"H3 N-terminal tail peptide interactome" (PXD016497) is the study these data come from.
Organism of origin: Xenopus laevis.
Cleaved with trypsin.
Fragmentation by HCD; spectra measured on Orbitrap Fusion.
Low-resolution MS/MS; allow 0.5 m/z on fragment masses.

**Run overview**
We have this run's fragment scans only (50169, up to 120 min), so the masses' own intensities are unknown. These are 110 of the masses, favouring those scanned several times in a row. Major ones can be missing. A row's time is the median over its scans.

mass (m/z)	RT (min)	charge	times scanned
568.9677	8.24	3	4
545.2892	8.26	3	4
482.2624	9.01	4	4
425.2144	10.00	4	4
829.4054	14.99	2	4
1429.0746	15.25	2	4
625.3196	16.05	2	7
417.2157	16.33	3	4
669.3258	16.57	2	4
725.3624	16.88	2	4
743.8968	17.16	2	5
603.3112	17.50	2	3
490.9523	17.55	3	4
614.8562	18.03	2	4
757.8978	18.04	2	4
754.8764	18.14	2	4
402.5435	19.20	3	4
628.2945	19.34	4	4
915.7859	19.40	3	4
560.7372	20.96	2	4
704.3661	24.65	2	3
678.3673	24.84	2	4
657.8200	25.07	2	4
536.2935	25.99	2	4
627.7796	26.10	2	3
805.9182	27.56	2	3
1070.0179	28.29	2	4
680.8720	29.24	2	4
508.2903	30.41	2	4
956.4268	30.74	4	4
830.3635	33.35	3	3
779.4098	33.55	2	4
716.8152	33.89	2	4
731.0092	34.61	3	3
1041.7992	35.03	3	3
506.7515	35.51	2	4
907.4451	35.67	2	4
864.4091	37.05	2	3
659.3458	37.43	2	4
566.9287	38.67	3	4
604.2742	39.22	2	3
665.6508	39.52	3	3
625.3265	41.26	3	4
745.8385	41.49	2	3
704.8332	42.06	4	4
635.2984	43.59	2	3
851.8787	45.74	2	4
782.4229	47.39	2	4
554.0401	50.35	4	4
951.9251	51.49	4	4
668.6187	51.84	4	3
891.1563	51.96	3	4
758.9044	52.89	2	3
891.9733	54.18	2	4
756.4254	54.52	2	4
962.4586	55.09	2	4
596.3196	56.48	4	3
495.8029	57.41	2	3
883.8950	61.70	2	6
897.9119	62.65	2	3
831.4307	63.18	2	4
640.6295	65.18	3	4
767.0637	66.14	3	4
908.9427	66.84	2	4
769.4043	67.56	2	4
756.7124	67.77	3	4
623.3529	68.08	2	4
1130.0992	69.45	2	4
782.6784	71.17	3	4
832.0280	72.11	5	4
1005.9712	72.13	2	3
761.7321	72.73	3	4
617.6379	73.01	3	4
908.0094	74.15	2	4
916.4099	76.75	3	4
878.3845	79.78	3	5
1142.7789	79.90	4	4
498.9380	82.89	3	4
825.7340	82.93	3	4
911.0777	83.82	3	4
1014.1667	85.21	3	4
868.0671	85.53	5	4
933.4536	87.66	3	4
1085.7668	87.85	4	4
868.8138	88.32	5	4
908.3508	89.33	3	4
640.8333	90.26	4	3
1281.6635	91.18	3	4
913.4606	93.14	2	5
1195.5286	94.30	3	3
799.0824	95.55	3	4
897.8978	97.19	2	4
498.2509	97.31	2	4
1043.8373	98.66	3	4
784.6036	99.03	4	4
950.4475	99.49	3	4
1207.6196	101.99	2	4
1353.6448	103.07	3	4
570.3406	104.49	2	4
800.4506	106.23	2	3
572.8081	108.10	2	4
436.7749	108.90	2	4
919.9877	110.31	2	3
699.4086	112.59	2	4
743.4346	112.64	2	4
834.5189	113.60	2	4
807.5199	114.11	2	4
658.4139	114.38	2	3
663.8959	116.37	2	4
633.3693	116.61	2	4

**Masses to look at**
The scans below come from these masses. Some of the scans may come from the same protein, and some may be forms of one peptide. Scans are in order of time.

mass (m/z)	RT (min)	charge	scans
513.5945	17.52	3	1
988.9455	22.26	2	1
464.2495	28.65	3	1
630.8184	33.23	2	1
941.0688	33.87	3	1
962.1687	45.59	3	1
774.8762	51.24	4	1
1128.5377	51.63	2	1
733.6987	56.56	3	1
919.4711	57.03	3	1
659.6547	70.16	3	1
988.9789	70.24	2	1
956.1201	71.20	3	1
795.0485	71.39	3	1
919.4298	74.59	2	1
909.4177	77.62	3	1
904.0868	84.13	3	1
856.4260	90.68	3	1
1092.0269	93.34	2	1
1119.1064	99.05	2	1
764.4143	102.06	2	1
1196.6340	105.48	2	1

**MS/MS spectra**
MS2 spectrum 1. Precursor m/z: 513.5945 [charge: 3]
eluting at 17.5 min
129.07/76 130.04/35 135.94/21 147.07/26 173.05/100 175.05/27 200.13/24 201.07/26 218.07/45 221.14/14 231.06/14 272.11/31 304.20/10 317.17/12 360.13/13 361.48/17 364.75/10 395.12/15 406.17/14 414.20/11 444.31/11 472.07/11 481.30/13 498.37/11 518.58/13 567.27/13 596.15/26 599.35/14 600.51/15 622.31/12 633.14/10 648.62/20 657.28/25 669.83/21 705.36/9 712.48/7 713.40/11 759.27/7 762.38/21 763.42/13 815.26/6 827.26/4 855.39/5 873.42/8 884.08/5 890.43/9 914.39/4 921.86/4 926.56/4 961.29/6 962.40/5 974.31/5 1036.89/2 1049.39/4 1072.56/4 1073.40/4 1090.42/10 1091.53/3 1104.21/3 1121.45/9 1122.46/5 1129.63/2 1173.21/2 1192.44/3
Putative IDs:
1. SLFTEAQSKDVDAK 0.99
Protein: Sulfotransferase (XELAEV_18026758mg, A0A974CUZ1)
Ion assignments:
* 129.07 = y1-H2O
* 147.07 = y1
* 173.05 = a2
* 200.13 = y2-H2O
* 201.07 = b2
* 218.07 = y2
* 414.20 = y4-H2O
* 481.30 = y9++
* 596.15 = y11++
* 657.28 = y6-H2O
* 669.83 = y12++
* 759.27 = b7-H2O
* 762.38 = y7
* 763.42 = y7 isotope
* 873.42 = y8-NH3
* 890.43 = y8
* 961.29 = y9
* 1072.56 = y10-H2O
* 1090.42 = y10
* 1091.53 = y10 isotope

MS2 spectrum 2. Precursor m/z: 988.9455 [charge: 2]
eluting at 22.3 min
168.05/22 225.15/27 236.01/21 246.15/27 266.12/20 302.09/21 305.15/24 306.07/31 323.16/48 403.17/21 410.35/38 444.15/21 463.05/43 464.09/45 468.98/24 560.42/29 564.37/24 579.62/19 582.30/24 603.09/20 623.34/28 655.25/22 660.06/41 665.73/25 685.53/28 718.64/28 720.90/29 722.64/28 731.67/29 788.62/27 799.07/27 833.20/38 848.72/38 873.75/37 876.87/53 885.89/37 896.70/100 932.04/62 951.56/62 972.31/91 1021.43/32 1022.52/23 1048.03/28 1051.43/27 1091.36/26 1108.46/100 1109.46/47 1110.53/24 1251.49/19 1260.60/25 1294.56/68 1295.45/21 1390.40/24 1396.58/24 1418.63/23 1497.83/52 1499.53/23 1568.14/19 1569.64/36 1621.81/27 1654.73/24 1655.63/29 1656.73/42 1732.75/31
Putative IDs:
1. GQHFGIMESLC(+47.98)PPDIER 0.25
2. other 0.75
Protein: Cardiomyopathy-associated protein 5 (cmya5.L, A0A1L8I2W5), if the peptide is right
Ion assignments:
* 168.05 = b2-H2O
* 305.15 = b3-H2O
* 306.07 = b3-NH3
* 323.16 = b3
* 623.34 = b6-NH3
* 896.70 = y15++
* 1251.49 = b11
* 1654.73 = y14
* 1655.63 = b15-H2O
* 1656.73 = b15-NH3

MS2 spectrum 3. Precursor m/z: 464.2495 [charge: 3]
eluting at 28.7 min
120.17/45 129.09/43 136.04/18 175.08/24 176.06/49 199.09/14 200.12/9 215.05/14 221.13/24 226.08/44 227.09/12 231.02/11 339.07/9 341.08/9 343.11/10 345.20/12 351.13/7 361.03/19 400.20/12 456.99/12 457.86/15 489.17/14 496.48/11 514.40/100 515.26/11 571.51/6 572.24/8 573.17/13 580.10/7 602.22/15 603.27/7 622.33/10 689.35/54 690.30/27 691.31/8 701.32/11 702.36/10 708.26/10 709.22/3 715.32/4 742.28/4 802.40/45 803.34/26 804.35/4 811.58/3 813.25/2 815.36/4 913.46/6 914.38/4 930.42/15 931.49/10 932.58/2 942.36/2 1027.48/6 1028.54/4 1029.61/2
Putative IDs:
1. FTDPQISLKGER 0.99
Protein: Superoxide dismutase [Cu-Zn] A (sod1-a, P13926)
Ion assignments:
* 120.17 = F immonium
* 175.08 = y1
* 221.13 = a2
* 231.02 = b2-H2O or b4++
* 345.20 = y6++
* 361.03 = y3
* 489.17 = y4
* 514.40 = y9++
* 602.22 = y5
* 603.27 = y5 isotope
* 622.33 = y11++
* 689.35 = y6
* 690.30 = y6 isotope
* 802.40 = y7
* 803.34 = y7 isotope
* 913.46 = y8-NH3
* 914.38 = y8-NH3 isotope
* 930.42 = y8
* 931.49 = y8 isotope
* 1027.48 = y9
* 1028.54 = y9 isotope

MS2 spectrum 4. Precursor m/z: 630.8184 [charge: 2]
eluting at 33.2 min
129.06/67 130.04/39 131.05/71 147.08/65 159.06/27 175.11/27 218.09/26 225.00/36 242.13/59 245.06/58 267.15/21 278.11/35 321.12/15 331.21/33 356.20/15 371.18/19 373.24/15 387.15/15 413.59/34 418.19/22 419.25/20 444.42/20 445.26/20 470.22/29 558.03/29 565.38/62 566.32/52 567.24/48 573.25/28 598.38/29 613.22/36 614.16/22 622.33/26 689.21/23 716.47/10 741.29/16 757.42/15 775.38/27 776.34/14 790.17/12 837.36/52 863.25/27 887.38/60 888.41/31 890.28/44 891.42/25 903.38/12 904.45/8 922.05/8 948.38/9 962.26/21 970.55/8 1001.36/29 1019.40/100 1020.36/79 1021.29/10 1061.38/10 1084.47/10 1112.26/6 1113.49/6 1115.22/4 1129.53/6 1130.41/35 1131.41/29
Putative IDs:
1. LQEDSDLELAK 0.99
Protein: Eukaryotic translation initiation factor 3 subunit J (eif3j.L, A0A8J0URN2)
Ion assignments:
* 129.06 = y1-H2O
* 147.08 = y1
* 218.09 = y2
* 225.00 = b2-NH3
* 242.13 = b2
* 331.21 = y3
* 371.18 = b3
* 573.25 = b5 or y5
* 757.42 = y7-H2O
* 775.38 = y7
* 776.34 = y7 isotope
* 890.28 = y8
* 891.42 = y8 isotope
* 1019.40 = y9
* 1020.36 = y9 isotope
* 1129.53 = y10-H2O

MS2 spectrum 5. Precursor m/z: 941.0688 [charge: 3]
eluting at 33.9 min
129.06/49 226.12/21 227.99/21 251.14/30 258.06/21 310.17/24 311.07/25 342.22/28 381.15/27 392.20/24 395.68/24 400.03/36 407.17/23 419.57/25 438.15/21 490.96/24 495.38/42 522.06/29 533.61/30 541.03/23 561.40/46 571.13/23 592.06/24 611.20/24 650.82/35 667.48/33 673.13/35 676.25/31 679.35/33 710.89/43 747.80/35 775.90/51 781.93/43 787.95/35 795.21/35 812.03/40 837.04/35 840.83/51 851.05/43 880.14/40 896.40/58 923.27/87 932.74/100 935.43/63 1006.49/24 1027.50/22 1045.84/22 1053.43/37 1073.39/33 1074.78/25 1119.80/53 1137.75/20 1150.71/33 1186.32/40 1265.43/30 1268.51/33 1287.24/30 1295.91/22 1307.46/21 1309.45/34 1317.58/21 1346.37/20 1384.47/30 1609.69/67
Putative IDs:
1. QESEEEDDEESEDEPMEVAPALKGK picked at isotope +1 0.45
2. other 0.55
Protein: Nucleolin (ncl, P20397), if the peptide is right
Ion assignments:
* 129.06 = y1-H2O
* 258.06 = b2
* 392.20 = y8++
* 571.13 = y11++
* 840.83 = b14++
* 1073.39 = b9-H2O
* 1307.46 = b11
* 1309.45 = b23++
* 1346.37 = y24++
* 1384.47 = y13

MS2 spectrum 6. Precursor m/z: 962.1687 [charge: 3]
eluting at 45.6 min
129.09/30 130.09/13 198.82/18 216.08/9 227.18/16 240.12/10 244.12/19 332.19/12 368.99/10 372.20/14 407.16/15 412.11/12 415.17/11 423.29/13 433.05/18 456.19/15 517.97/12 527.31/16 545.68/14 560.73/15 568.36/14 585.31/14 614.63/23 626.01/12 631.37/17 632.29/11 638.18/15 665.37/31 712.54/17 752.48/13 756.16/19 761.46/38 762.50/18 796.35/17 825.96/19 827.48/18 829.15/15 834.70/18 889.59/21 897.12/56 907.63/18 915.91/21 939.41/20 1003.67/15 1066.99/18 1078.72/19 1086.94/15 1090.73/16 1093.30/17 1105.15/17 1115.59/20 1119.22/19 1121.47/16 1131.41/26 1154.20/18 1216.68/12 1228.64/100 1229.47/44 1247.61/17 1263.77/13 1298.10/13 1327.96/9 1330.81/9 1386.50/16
Putative IDs:
1. KQVQTLESSNTPELTPEEQLSEKLR 0.90
Protein: Eukaryotic translation initiation factor 3 subunit J (eif3j.L, A0A8J0URN2)
Ion assignments:
* 129.09 = b2++
* 240.12 = b2-NH3
* 527.31 = y4-H2O
* 568.36 = b5-NH3
* 585.31 = b5
* 665.37 = y11++
* 761.46 = y20-H2O+++
* 827.48 = b7
* 829.15 = b15++
* 1115.59 = b10
* 1131.41 = y9
* 1216.68 = b11
* 1228.64 = y10
* 1229.47 = y10 isotope

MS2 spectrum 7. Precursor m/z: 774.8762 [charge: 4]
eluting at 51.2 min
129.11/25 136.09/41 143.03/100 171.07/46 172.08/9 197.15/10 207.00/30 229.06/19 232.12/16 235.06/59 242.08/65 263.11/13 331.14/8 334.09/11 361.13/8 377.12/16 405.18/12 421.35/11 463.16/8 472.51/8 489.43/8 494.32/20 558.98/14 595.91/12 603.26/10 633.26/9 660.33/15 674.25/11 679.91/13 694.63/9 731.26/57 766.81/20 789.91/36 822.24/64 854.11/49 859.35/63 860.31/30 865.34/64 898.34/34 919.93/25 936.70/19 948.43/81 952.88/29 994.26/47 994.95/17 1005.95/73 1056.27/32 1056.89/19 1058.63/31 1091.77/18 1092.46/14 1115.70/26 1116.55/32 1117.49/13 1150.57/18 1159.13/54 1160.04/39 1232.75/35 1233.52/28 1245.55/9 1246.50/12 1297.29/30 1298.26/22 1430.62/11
Putative IDs:
1. GIAYVEFSNEDEANKALEEKQGAEIEGR 0.99
Protein: Nucleolin (ncl, P20397)
Ion assignments:
* 136.09 = Y immonium
* 143.03 = a2
* 171.07 = b2
* 232.12 = y2
* 242.08 = b3
* 361.13 = y3
* 377.12 = a4
* 405.18 = b4
* 494.32 = y9++
* 558.98 = y10++
* 603.26 = y5
* 633.26 = b6
* 674.25 = y6
* 679.91 = y12++
* 731.26 = y7
* 822.24 = y22+++
* 859.35 = y8
* 860.31 = y8 isotope
* 865.34 = y23+++
* 898.34 = y24+++
* 936.70 = y17++
* 994.26 = y18++
* 1058.63 = y19++
* 1092.46 = b10-H2O
* 1115.70 = y20++
* 1116.55 = y10
* 1117.49 = y10 isotope
* 1159.13 = y21++
* 1232.75 = y22++
* 1245.55 = y11
* 1297.29 = y23++

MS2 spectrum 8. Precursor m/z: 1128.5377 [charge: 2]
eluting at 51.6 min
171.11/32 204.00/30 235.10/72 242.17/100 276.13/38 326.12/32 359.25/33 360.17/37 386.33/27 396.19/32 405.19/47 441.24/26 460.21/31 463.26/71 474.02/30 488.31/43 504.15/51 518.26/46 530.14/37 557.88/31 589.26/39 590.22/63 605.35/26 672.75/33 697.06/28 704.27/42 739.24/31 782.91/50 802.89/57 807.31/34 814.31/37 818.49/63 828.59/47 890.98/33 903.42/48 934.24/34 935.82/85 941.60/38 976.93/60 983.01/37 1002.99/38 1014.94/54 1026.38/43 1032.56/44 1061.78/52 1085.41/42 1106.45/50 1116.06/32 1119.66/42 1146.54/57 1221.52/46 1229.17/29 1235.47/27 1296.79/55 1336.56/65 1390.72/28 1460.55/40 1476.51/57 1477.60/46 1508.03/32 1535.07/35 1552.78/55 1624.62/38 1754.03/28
Against scan 7, this peptide measures about 840.41 Da lighter. The peaks in common include that scan's b2 and b3. Moved by the same mass: that scan's y10 to 276.13 (y2 here).
Putative IDs:
1. GIAYVEFSNEDEANKALEEK 0.90
Protein: Nucleolin (ncl, P20397)
Ion assignments:
* 171.11 = b2
* 242.17 = b3
* 276.13 = y2
* 405.19 = y3 or b4
* 504.15 = b5
* 518.26 = y4
* 589.26 = y5
* 605.35 = a6
* 1119.66 = precursor-H2O++
* 1146.54 = y10
* 1336.56 = b12-H2O
* 1476.51 = y13
* 1477.60 = y13 isotope

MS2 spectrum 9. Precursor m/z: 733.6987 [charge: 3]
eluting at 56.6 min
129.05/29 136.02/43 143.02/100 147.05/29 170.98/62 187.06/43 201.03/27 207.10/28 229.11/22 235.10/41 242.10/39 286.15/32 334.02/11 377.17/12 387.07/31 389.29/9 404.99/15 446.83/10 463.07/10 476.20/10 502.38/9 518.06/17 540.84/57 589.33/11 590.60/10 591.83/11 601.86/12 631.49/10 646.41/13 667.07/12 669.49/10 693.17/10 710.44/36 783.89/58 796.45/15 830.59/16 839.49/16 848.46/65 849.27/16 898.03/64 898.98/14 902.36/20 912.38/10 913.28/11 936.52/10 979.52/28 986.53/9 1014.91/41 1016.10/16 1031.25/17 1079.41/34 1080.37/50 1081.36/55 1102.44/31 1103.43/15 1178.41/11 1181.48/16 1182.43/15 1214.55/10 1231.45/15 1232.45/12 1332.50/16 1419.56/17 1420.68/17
Putative IDs:
1. GIAYVEFSTEAEANKALEEK 0.99
Protein: a variant or close relative of Nucleolin (ncl, P20397)
Ion assignments:
* 129.05 = y1-H2O
* 136.02 = Y immonium
* 143.02 = a2
* 147.05 = y1
* 170.98 = b2
* 242.10 = b3
* 387.07 = b4-H2O or y3-H2O
* 404.99 = y3
* 476.20 = a5
* 518.06 = y4
* 589.33 = y5
* 667.07 = y12++
* 710.44 = y13++
* 783.89 = y14++
* 839.49 = y15-H2O++
* 848.46 = y15++
* 898.03 = y16++ or b17++
* 902.36 = y8
* 979.52 = y17++
* 1014.91 = y18++
* 1079.41 = b10-H2O
* 1102.44 = y10
* 1103.43 = y10 isotope
* 1231.45 = y11
* 1232.45 = y11 isotope
* 1332.50 = y12
* 1419.56 = y13
* 1420.68 = y13 isotope

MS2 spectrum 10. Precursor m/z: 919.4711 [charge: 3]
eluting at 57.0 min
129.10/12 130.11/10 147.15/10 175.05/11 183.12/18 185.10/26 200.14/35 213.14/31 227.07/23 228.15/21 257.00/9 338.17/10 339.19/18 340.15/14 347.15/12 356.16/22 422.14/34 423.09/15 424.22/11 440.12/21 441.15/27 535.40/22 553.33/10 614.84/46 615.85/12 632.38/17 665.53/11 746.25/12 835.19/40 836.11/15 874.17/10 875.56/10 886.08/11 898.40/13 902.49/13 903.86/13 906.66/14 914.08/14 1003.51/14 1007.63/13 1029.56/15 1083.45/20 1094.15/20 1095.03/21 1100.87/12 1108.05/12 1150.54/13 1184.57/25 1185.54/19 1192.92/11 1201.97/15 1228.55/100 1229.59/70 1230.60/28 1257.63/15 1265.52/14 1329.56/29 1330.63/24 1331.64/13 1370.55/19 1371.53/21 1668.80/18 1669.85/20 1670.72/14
Putative IDs:
1. QVQTLESSNTPELTPEEQLSEKLR 0.90
Protein: Eukaryotic translation initiation factor 3 subunit J (eif3j.L, A0A8J0URN2)
Ion assignments:
* 175.05 = y1
* 200.14 = a2
* 338.17 = b3-H2O
* 339.19 = b3-NH3
* 356.16 = b3
* 440.12 = b4-NH3
* 553.33 = b5-NH3
* 614.84 = y10++
* 632.38 = y5
* 665.53 = y11++
* 835.19 = y14++
* 1029.56 = y18++
* 1094.15 = y19++
* 1150.54 = y20++
* 1228.55 = y10
* 1229.59 = y10 isotope
* 1265.52 = y22++
* 1329.56 = y11
* 1330.63 = y11 isotope
* 1668.80 = y14
* 1669.85 = y14 isotope

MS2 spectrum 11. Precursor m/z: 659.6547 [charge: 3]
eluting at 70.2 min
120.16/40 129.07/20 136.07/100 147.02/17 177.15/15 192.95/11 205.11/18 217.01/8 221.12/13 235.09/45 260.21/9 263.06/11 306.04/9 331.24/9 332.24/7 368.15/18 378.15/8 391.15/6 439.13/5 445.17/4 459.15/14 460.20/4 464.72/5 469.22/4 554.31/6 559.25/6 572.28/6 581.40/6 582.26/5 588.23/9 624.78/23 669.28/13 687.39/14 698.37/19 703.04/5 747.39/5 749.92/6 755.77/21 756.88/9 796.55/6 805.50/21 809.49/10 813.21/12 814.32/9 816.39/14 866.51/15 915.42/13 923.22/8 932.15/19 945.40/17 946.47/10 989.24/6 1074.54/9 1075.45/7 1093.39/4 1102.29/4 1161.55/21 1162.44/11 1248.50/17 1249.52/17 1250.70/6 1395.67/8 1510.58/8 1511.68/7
Putative IDs:
1. FGYVDFSSEEEVEKALK 0.99
Protein: Nucleolin (ncl, P20397)
Ion assignments:
* 120.16 = F immonium
* 129.07 = y1-H2O
* 136.07 = Y immonium
* 147.02 = y1
* 177.15 = a2
* 205.11 = b2
* 260.21 = y2
* 331.24 = y3
* 368.15 = b3
* 439.13 = a4
* 459.15 = y4
* 460.20 = y4 isotope
* 554.31 = a5
* 588.23 = y5
* 624.78 = y11++
* 669.28 = y6-H2O
* 687.39 = y6
* 698.37 = y12++
* 755.77 = y13++
* 796.55 = y14-H2O++
* 805.50 = y14++
* 816.39 = y7 or b7
* 915.42 = y16++
* 945.40 = y8
* 946.47 = y8 isotope
* 1074.54 = y9
* 1075.45 = y9 isotope
* 1161.55 = y10 or b10
* 1248.50 = y11
* 1395.67 = y12
* 1510.58 = y13
* 1511.68 = y13 isotope

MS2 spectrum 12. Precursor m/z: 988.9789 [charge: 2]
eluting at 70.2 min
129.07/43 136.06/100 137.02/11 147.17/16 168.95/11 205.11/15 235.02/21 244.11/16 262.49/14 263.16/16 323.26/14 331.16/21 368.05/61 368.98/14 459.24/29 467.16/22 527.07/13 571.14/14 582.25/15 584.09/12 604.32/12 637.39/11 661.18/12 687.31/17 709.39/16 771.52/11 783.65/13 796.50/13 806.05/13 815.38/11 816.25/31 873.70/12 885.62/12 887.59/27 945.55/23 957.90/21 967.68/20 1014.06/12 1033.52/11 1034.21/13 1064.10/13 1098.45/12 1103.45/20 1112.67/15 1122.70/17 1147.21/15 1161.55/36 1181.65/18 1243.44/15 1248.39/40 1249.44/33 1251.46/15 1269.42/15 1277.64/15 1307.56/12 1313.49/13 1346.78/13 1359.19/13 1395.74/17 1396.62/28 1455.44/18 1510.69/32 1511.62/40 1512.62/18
The same neutral mass as scan 11, at another charge and at about the same time. Shared peaks include scan 11's y1, y3, y4, y6, y8, y11, y12 and y13.
Putative IDs:
1. FGYVDFSSEEEVEKALK 0.99
Protein: Nucleolin (ncl, P20397)
Ion assignments:
* 129.07 = y1-H2O
* 136.06 = Y immonium
* 147.17 = y1
* 205.11 = b2
* 331.16 = y3
* 368.05 = b3
* 368.98 = b3 isotope
* 459.24 = y4
* 467.16 = b4
* 582.25 = b5
* 687.31 = y6
* 796.50 = y14-H2O++
* 816.25 = b7
* 945.55 = y8
* 1161.55 = y10
* 1248.39 = y11
* 1249.44 = y11 isotope
* 1395.74 = y12
* 1510.69 = y13

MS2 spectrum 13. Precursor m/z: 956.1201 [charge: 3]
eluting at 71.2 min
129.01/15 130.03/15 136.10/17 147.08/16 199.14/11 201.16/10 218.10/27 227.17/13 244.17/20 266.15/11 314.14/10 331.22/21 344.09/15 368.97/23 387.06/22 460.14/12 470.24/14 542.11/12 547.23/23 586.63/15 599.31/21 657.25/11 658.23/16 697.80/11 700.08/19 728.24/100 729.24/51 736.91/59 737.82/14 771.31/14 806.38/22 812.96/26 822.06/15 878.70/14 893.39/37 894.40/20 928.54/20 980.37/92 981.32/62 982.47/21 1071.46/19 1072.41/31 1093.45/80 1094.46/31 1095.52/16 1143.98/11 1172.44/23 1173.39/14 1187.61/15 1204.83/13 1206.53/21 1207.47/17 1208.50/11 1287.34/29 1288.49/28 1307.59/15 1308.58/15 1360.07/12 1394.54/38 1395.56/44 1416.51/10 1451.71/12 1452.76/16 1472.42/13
Putative IDs:
1. RIAEEEPMDTDQGSTLLSSMQSEIAK 0.99
Protein: Ubiquitin carboxyl-terminal hydrolase (uchl5.L, Q0D260)
Ion assignments:
* 129.01 = a1 or y1-H2O
* 130.03 = y1-NH3
* 147.08 = y1
* 218.10 = y2
* 314.14 = y3-NH3
* 331.22 = y3
* 460.14 = y4
* 470.24 = b4
* 547.23 = y5
* 586.63 = b10++
* 599.31 = b5
* 657.25 = y6-H2O
* 658.23 = y6-NH3
* 697.80 = y13++
* 728.24 = b6
* 729.24 = b6 isotope
* 736.91 = b13++
* 771.31 = b14-H2O++
* 806.38 = y7
* 893.39 = y8
* 894.40 = y8 isotope
* 980.37 = y9
* 981.32 = y9 isotope
* 1071.46 = b9
* 1093.45 = y10
* 1094.46 = y10 isotope
* 1172.44 = b10
* 1173.39 = b10 isotope
* 1206.53 = y11
* 1207.47 = y11 isotope
* 1287.34 = b11
* 1288.49 = b11 isotope
* 1307.59 = y12
* 1308.58 = y12 isotope
* 1394.54 = y13
* 1451.71 = y14
* 1472.42 = b13

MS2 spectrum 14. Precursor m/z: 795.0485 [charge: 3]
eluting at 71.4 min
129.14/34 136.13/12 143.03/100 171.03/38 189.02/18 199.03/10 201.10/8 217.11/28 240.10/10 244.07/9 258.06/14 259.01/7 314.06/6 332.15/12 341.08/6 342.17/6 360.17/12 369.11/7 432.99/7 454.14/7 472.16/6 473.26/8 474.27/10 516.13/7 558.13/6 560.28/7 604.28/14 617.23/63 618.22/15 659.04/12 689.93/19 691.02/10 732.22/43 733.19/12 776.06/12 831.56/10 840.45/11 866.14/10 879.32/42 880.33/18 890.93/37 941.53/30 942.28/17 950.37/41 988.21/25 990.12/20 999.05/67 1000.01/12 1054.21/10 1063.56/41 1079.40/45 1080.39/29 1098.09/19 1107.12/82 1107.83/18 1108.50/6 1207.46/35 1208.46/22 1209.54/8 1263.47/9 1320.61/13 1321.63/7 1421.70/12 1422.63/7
Putative IDs:
1. GLSEDTTEETLKEAFDGSINAR 0.99
Protein: a variant or close relative of Nucleolin (ncl, P20397)
Ion assignments:
* 143.03 = a2
* 171.03 = b2
* 240.10 = b3-H2O
* 258.06 = b3
* 342.17 = y3-H2O
* 360.17 = y3
* 369.11 = b4-H2O
* 473.26 = y4
* 560.28 = y5
* 604.28 = y11++
* 617.23 = y6
* 618.22 = y6 isotope
* 732.22 = y7
* 733.19 = y7 isotope
* 776.06 = y14++ or y21+++
* 831.56 = y15-H2O++
* 840.45 = y15++
* 879.32 = y8
* 880.33 = y8 isotope
* 890.93 = y16++
* 941.53 = y17++
* 950.37 = y9
* 990.12 = y18-H2O++
* 999.05 = y18++
* 1063.56 = y19++
* 1079.40 = y10
* 1080.39 = y10 isotope
* 1098.09 = y20-H2O++
* 1107.12 = y20++
* 1207.46 = y11
* 1208.46 = y11 isotope
* 1320.61 = y12
* 1321.63 = y12 isotope
* 1421.70 = y13
* 1422.63 = y13 isotope

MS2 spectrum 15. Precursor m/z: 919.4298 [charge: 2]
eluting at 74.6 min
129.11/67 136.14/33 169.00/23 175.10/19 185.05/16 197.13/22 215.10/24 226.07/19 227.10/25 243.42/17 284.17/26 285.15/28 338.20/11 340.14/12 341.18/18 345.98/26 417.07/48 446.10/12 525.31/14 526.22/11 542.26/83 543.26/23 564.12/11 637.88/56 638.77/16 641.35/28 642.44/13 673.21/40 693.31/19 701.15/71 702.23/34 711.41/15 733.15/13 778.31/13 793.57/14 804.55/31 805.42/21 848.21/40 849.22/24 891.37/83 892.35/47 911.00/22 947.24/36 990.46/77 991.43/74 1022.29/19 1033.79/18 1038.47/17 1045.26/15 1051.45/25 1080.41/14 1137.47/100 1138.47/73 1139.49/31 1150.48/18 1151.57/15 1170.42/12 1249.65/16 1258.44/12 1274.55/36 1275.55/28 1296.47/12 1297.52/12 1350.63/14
Putative IDs:
1. DDDAFHFVSYVPVNGR 0.99
Protein: Ubiquitin carboxyl-terminal hydrolase (uchl5.L, Q0D260)
Ion assignments:
* 136.14 = Y immonium
* 175.10 = y1
* 215.10 = y2-NH3
* 345.98 = b3
* 417.07 = b4
* 446.10 = y8++
* 542.26 = y5
* 543.26 = y5 isotope
* 564.12 = b5
* 637.88 = y11++
* 641.35 = y6
* 642.44 = y6 isotope
* 673.21 = a6
* 701.15 = b6
* 702.23 = b6 isotope
* 711.41 = y12++
* 804.55 = y14++
* 848.21 = b7
* 849.22 = b7 isotope
* 891.37 = y8
* 892.35 = y8 isotope
* 947.24 = b8
* 990.46 = y9
* 1137.47 = y10
* 1138.47 = y10 isotope
* 1274.55 = y11
* 1275.55 = y11 isotope
* 1296.47 = b11

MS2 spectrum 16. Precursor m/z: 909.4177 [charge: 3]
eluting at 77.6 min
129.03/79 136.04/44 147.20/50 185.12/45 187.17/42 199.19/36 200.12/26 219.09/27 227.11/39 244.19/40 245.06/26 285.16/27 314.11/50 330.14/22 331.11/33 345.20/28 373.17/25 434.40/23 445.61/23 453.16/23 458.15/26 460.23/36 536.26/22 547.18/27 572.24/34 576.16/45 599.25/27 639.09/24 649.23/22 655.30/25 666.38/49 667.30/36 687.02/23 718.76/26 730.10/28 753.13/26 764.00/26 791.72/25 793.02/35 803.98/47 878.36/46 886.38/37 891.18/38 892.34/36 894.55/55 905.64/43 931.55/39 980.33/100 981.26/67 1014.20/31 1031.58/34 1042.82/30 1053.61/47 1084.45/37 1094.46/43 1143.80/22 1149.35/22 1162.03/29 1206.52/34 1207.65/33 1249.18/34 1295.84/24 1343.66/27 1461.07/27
Relative to scan 13, this peptide measures about 140.11 Da lighter. Shared peaks include scan 13's y1, y3, y4, y5, y9 and y11.
Putative IDs:
1. IAEEEPM(+15.99)DTDQGSTLLSSMQSEIAK 0.90
Protein: Ubiquitin carboxyl-terminal hydrolase (uchl5.L, Q0D260)
Ion assignments:
* 129.03 = y1-H2O
* 147.20 = y1
* 185.12 = b2
* 314.11 = b3
* 331.11 = y3
* 460.23 = y4
* 547.18 = y5
* 572.24 = b5
* 980.33 = y9
* 981.26 = y9 isotope
* 1206.52 = y11

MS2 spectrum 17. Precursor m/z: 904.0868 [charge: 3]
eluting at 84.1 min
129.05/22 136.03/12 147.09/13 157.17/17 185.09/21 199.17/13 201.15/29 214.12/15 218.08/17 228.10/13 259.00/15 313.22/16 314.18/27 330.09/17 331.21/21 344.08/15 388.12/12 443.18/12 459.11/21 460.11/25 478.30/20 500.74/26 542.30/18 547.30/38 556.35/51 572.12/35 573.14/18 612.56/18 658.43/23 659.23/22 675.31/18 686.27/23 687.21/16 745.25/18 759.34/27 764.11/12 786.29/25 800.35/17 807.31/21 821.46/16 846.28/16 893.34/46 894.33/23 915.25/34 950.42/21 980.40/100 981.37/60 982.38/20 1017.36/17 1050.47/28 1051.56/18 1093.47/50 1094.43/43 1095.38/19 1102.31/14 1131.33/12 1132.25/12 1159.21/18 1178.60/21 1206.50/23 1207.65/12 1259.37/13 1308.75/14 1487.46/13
Against scan 16, this peptide measures about 15.99 Da lighter. Shared peaks include scan 16's b3, b5, y1, y3, y4, y5, y9 and y11.
Putative IDs:
1. IAEEEPMDTDQGSTLLSSMQSEIAK 0.99
Protein: Ubiquitin carboxyl-terminal hydrolase (uchl5.L, Q0D260)
Ion assignments:
* 129.05 = y1-H2O
* 147.09 = y1
* 185.09 = b2
* 218.08 = y2
* 313.22 = y3-H2O
* 314.18 = b3
* 331.21 = y3
* 443.18 = b4 or y4-NH3
* 460.11 = y4
* 547.30 = y5
* 572.12 = b5
* 675.31 = y6
* 800.35 = b7
* 893.34 = y8
* 894.33 = y8 isotope
* 915.25 = b8
* 980.40 = y9
* 981.37 = y9 isotope
* 1093.47 = y10
* 1094.43 = y10 isotope
* 1131.33 = b10
* 1206.50 = y11
* 1207.65 = y11 isotope
* 1259.37 = b11

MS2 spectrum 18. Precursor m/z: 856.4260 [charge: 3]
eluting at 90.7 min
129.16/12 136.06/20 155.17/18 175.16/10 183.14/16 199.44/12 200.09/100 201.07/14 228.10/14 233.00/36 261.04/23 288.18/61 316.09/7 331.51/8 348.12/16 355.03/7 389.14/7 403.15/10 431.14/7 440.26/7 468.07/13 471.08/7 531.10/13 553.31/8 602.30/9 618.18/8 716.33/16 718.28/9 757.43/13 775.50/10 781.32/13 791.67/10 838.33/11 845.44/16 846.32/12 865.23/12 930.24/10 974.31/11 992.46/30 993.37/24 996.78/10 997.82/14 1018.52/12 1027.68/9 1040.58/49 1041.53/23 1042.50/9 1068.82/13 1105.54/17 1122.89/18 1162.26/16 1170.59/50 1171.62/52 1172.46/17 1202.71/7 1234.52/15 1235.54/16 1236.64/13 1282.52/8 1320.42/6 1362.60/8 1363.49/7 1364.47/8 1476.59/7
Putative IDs:
1. NIPYSTSAEELQEIFENAKDIR 0.99
Protein: a variant or close relative of Nucleolin (ncl, P20397)
Ion assignments:
* 136.06 = Y immonium
* 175.16 = y1
* 200.09 = a2
* 228.10 = b2
* 288.18 = y2
* 403.15 = y3
* 471.08 = b4-NH3
* 553.31 = y9++
* 602.30 = y5
* 716.33 = y6
* 845.44 = y7
* 992.46 = y8
* 996.78 = y17++
* 1040.58 = y18++
* 1105.54 = y9
* 1170.59 = y20++
* 1234.52 = y10
* 1362.60 = y11
* 1363.49 = y11 isotope

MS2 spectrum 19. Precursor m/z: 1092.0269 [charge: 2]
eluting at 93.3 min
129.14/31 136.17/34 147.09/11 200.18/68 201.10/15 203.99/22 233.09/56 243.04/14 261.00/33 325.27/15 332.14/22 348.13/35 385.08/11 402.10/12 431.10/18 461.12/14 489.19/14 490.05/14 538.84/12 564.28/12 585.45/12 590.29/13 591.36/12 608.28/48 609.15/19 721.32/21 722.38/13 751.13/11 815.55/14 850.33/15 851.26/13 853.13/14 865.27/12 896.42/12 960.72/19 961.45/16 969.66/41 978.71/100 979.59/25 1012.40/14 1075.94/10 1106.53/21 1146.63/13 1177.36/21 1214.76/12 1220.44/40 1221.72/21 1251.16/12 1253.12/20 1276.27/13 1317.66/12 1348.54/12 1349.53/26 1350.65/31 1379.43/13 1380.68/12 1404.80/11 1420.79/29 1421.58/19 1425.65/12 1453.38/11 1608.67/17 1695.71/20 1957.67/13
Compared with scan 18, this peptide measures about 384.22 Da lighter. Shifted by that mass: scan 18's y6 to 332.14 (y3 here), y7 to 461.12 (y4 here), y8 to 608.28 (y5 here), y9 to 721.32 (y6 here), y10 to 850.33 (y7 here).
Putative IDs:
1. NIPYSTSAEELQEIFENAK 0.99
Protein: a variant or close relative of Nucleolin (ncl, P20397)
Ion assignments:
* 129.14 = y1-H2O
* 136.17 = Y immonium
* 147.09 = y1
* 200.18 = a2
* 325.27 = b3
* 332.14 = y3
* 461.12 = y4
* 590.29 = y5-H2O
* 608.28 = y5
* 609.15 = y5 isotope
* 721.32 = y6
* 722.38 = y6 isotope
* 850.33 = y7
* 961.45 = y8-NH3
* 969.66 = y17-H2O++
* 978.71 = y17++ or y8
* 1220.44 = y10
* 1349.53 = y11
* 1420.79 = y12
* 1608.67 = y14
* 1695.71 = y15

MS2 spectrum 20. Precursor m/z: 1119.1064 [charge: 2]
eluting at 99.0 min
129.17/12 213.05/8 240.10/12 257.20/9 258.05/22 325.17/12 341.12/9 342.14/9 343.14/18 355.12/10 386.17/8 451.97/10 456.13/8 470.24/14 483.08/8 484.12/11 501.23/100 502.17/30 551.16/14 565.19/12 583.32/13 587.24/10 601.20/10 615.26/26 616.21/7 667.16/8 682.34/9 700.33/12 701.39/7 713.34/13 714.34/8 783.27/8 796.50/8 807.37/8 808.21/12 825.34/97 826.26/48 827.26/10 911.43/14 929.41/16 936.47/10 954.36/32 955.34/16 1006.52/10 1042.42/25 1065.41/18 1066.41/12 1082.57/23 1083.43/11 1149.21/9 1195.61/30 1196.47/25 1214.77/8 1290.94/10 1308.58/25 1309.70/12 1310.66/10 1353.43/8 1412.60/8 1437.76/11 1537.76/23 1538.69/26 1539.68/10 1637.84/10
Putative IDs:
1. LSGLTEVTQLLQEPLNPEQK 0.99
Protein: Anamorsin (ciapin1, Q4V7N8)
Ion assignments:
* 240.10 = b3-H2O
* 258.05 = b3
* 343.14 = a4
* 386.17 = y3-H2O
* 483.08 = y4-H2O
* 484.12 = y4-NH3
* 501.23 = y4
* 502.17 = y4 isotope
* 583.32 = b6-H2O
* 601.20 = b6
* 615.26 = y5
* 616.21 = y5 isotope
* 682.34 = b7-H2O
* 700.33 = b7
* 783.27 = b8-H2O
* 807.37 = y7-H2O
* 825.34 = y7
* 826.26 = y7 isotope
* 911.43 = b9-H2O
* 929.41 = b9
* 936.47 = y8-H2O
* 954.36 = y8
* 955.34 = y8 isotope
* 1042.42 = b10
* 1065.41 = y9-NH3
* 1066.41 = y9-NH3 isotope
* 1082.57 = y9
* 1083.43 = y9 isotope
* 1195.61 = y10
* 1196.47 = y10 isotope
* 1308.58 = y11
* 1309.70 = y11 isotope
* 1412.60 = b13
* 1537.76 = y13
* 1538.69 = y13 isotope

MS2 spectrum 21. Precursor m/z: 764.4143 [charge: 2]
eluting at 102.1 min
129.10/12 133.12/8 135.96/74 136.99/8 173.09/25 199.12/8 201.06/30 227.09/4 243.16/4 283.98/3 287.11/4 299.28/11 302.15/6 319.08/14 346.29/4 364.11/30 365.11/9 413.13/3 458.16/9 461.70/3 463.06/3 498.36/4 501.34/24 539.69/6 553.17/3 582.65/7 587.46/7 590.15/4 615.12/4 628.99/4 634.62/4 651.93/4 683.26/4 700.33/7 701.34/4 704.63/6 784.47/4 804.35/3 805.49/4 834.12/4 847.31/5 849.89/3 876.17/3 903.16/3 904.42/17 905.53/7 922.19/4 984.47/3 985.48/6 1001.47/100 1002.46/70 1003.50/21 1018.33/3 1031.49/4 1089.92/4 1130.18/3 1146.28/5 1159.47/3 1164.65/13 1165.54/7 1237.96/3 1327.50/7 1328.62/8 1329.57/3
Putative IDs:
1. SLYYPGFLEALVR 0.99
Protein: Eukaryotic translation initiation factor 3 subunit J (eif3j.L, A0A8J0URN2)
Ion assignments:
* 135.96 = Y immonium
* 173.09 = a2
* 201.06 = b2
* 364.11 = b3
* 365.11 = b3 isotope
* 458.16 = y4
* 501.34 = y9++
* 683.26 = y6-NH3
* 700.33 = y6
* 904.42 = y8
* 905.53 = y8 isotope
* 984.47 = y9-NH3
* 1001.47 = y9
* 1002.46 = y9 isotope
* 1164.65 = y10
* 1165.54 = y10 isotope

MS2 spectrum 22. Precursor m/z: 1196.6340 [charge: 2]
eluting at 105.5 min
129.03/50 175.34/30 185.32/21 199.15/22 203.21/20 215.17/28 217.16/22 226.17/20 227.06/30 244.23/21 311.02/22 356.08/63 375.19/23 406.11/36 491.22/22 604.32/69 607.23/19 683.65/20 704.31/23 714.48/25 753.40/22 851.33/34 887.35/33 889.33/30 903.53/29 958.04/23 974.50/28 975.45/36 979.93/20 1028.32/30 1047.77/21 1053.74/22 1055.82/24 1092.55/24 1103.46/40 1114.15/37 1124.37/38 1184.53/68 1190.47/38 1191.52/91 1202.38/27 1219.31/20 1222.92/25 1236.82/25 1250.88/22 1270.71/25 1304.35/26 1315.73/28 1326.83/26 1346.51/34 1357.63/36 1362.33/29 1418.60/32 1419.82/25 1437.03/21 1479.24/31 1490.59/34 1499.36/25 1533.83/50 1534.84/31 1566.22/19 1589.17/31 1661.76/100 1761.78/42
Putative IDs:
1. IIEYLVQDDLSEASLVTQSLR 0.99
Protein: Formimidoyltransferase-cyclodeaminase (XELAEV_18044802mg, A0A974BZQ9)
Ion assignments:
* 199.15 = a2
* 227.06 = b2
* 356.08 = b3
* 375.19 = y3
* 491.22 = a4
* 604.32 = y5
* 903.53 = y8
* 974.50 = y9 or b8
* 1103.46 = y10
* 1184.53 = b10-H2O
* 1190.47 = y11
* 1202.38 = b10
* 1418.60 = y13
* 1533.83 = y14
* 1534.84 = y14 isotope
* 1661.76 = y15

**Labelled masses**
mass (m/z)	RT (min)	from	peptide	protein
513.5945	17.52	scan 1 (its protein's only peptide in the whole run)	SLFTEAQSKDVDAK	Sulfotransferase (A0A974CUZ1) (rests on one peptide)
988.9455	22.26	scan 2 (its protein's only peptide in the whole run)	GQHFGIMESLC(+47.98)PPDIER (only a guess)	cmya5.L, if the peptide is right (rests on one peptide)
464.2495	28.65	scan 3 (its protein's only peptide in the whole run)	FTDPQISLKGER	sod1-a (rests on one peptide)
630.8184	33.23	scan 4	LQEDSDLELAK	eif3j.L
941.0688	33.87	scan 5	QESEEEDDEESEDEPMEVAPALKGK picked at isotope +1 (only a guess)	ncl, if the peptide is right
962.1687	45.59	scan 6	KQVQTLESSNTPELTPEEQLSEKLR	eif3j.L
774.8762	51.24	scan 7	GIAYVEFSNEDEANKALEEKQGAEIEGR	ncl
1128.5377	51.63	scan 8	GIAYVEFSNEDEANKALEEK	ncl
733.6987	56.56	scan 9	GIAYVEFSTEAEANKALEEK	a variant or close relative of ncl
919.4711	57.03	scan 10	QVQTLESSNTPELTPEEQLSEKLR	eif3j.L
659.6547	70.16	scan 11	FGYVDFSSEEEVEKALK	ncl
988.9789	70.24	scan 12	FGYVDFSSEEEVEKALK	ncl
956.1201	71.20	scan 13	RIAEEEPMDTDQGSTLLSSMQSEIAK	uchl5.L
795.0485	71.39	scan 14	GLSEDTTEETLKEAFDGSINAR	a variant or close relative of ncl
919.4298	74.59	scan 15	DDDAFHFVSYVPVNGR	uchl5.L
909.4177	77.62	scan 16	IAEEEPM(+15.99)DTDQGSTLLSSMQSEIAK	uchl5.L
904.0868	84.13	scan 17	IAEEEPMDTDQGSTLLSSMQSEIAK	uchl5.L
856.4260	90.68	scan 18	NIPYSTSAEELQEIFENAKDIR	a variant or close relative of ncl
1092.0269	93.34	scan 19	NIPYSTSAEELQEIFENAK	a variant or close relative of ncl
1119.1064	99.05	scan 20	LSGLTEVTQLLQEPLNPEQK	ciapin1
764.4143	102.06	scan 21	SLYYPGFLEALVR	eif3j.L
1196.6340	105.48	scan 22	IIEYLVQDDLSEASLVTQSLR	Formimidoyltransferase-cyclodeaminase (A0A974BZQ9)

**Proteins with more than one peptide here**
- Scans 4, 6, 10 and 21: 4 peptides of Eukaryotic translation initiation factor 3 subunit J (eif3j.L, A0A8J0URN2). These scans cover residues 94-118, 122-132 and 172-184 of its 258 residues.
- Scans 7, 8, 9, 11, 12, 14, 18 and 19: 7 peptides of Nucleolin (ncl, P20397) or of its close relatives. Scan 5 may belong here too.
- Scans 13, 15, 16 and 17: 3 peptides of Ubiquitin carboxyl-terminal hydrolase (uchl5.L, Q0D260). These scans cover residues 159-174 and 241-266 of its 329 residues.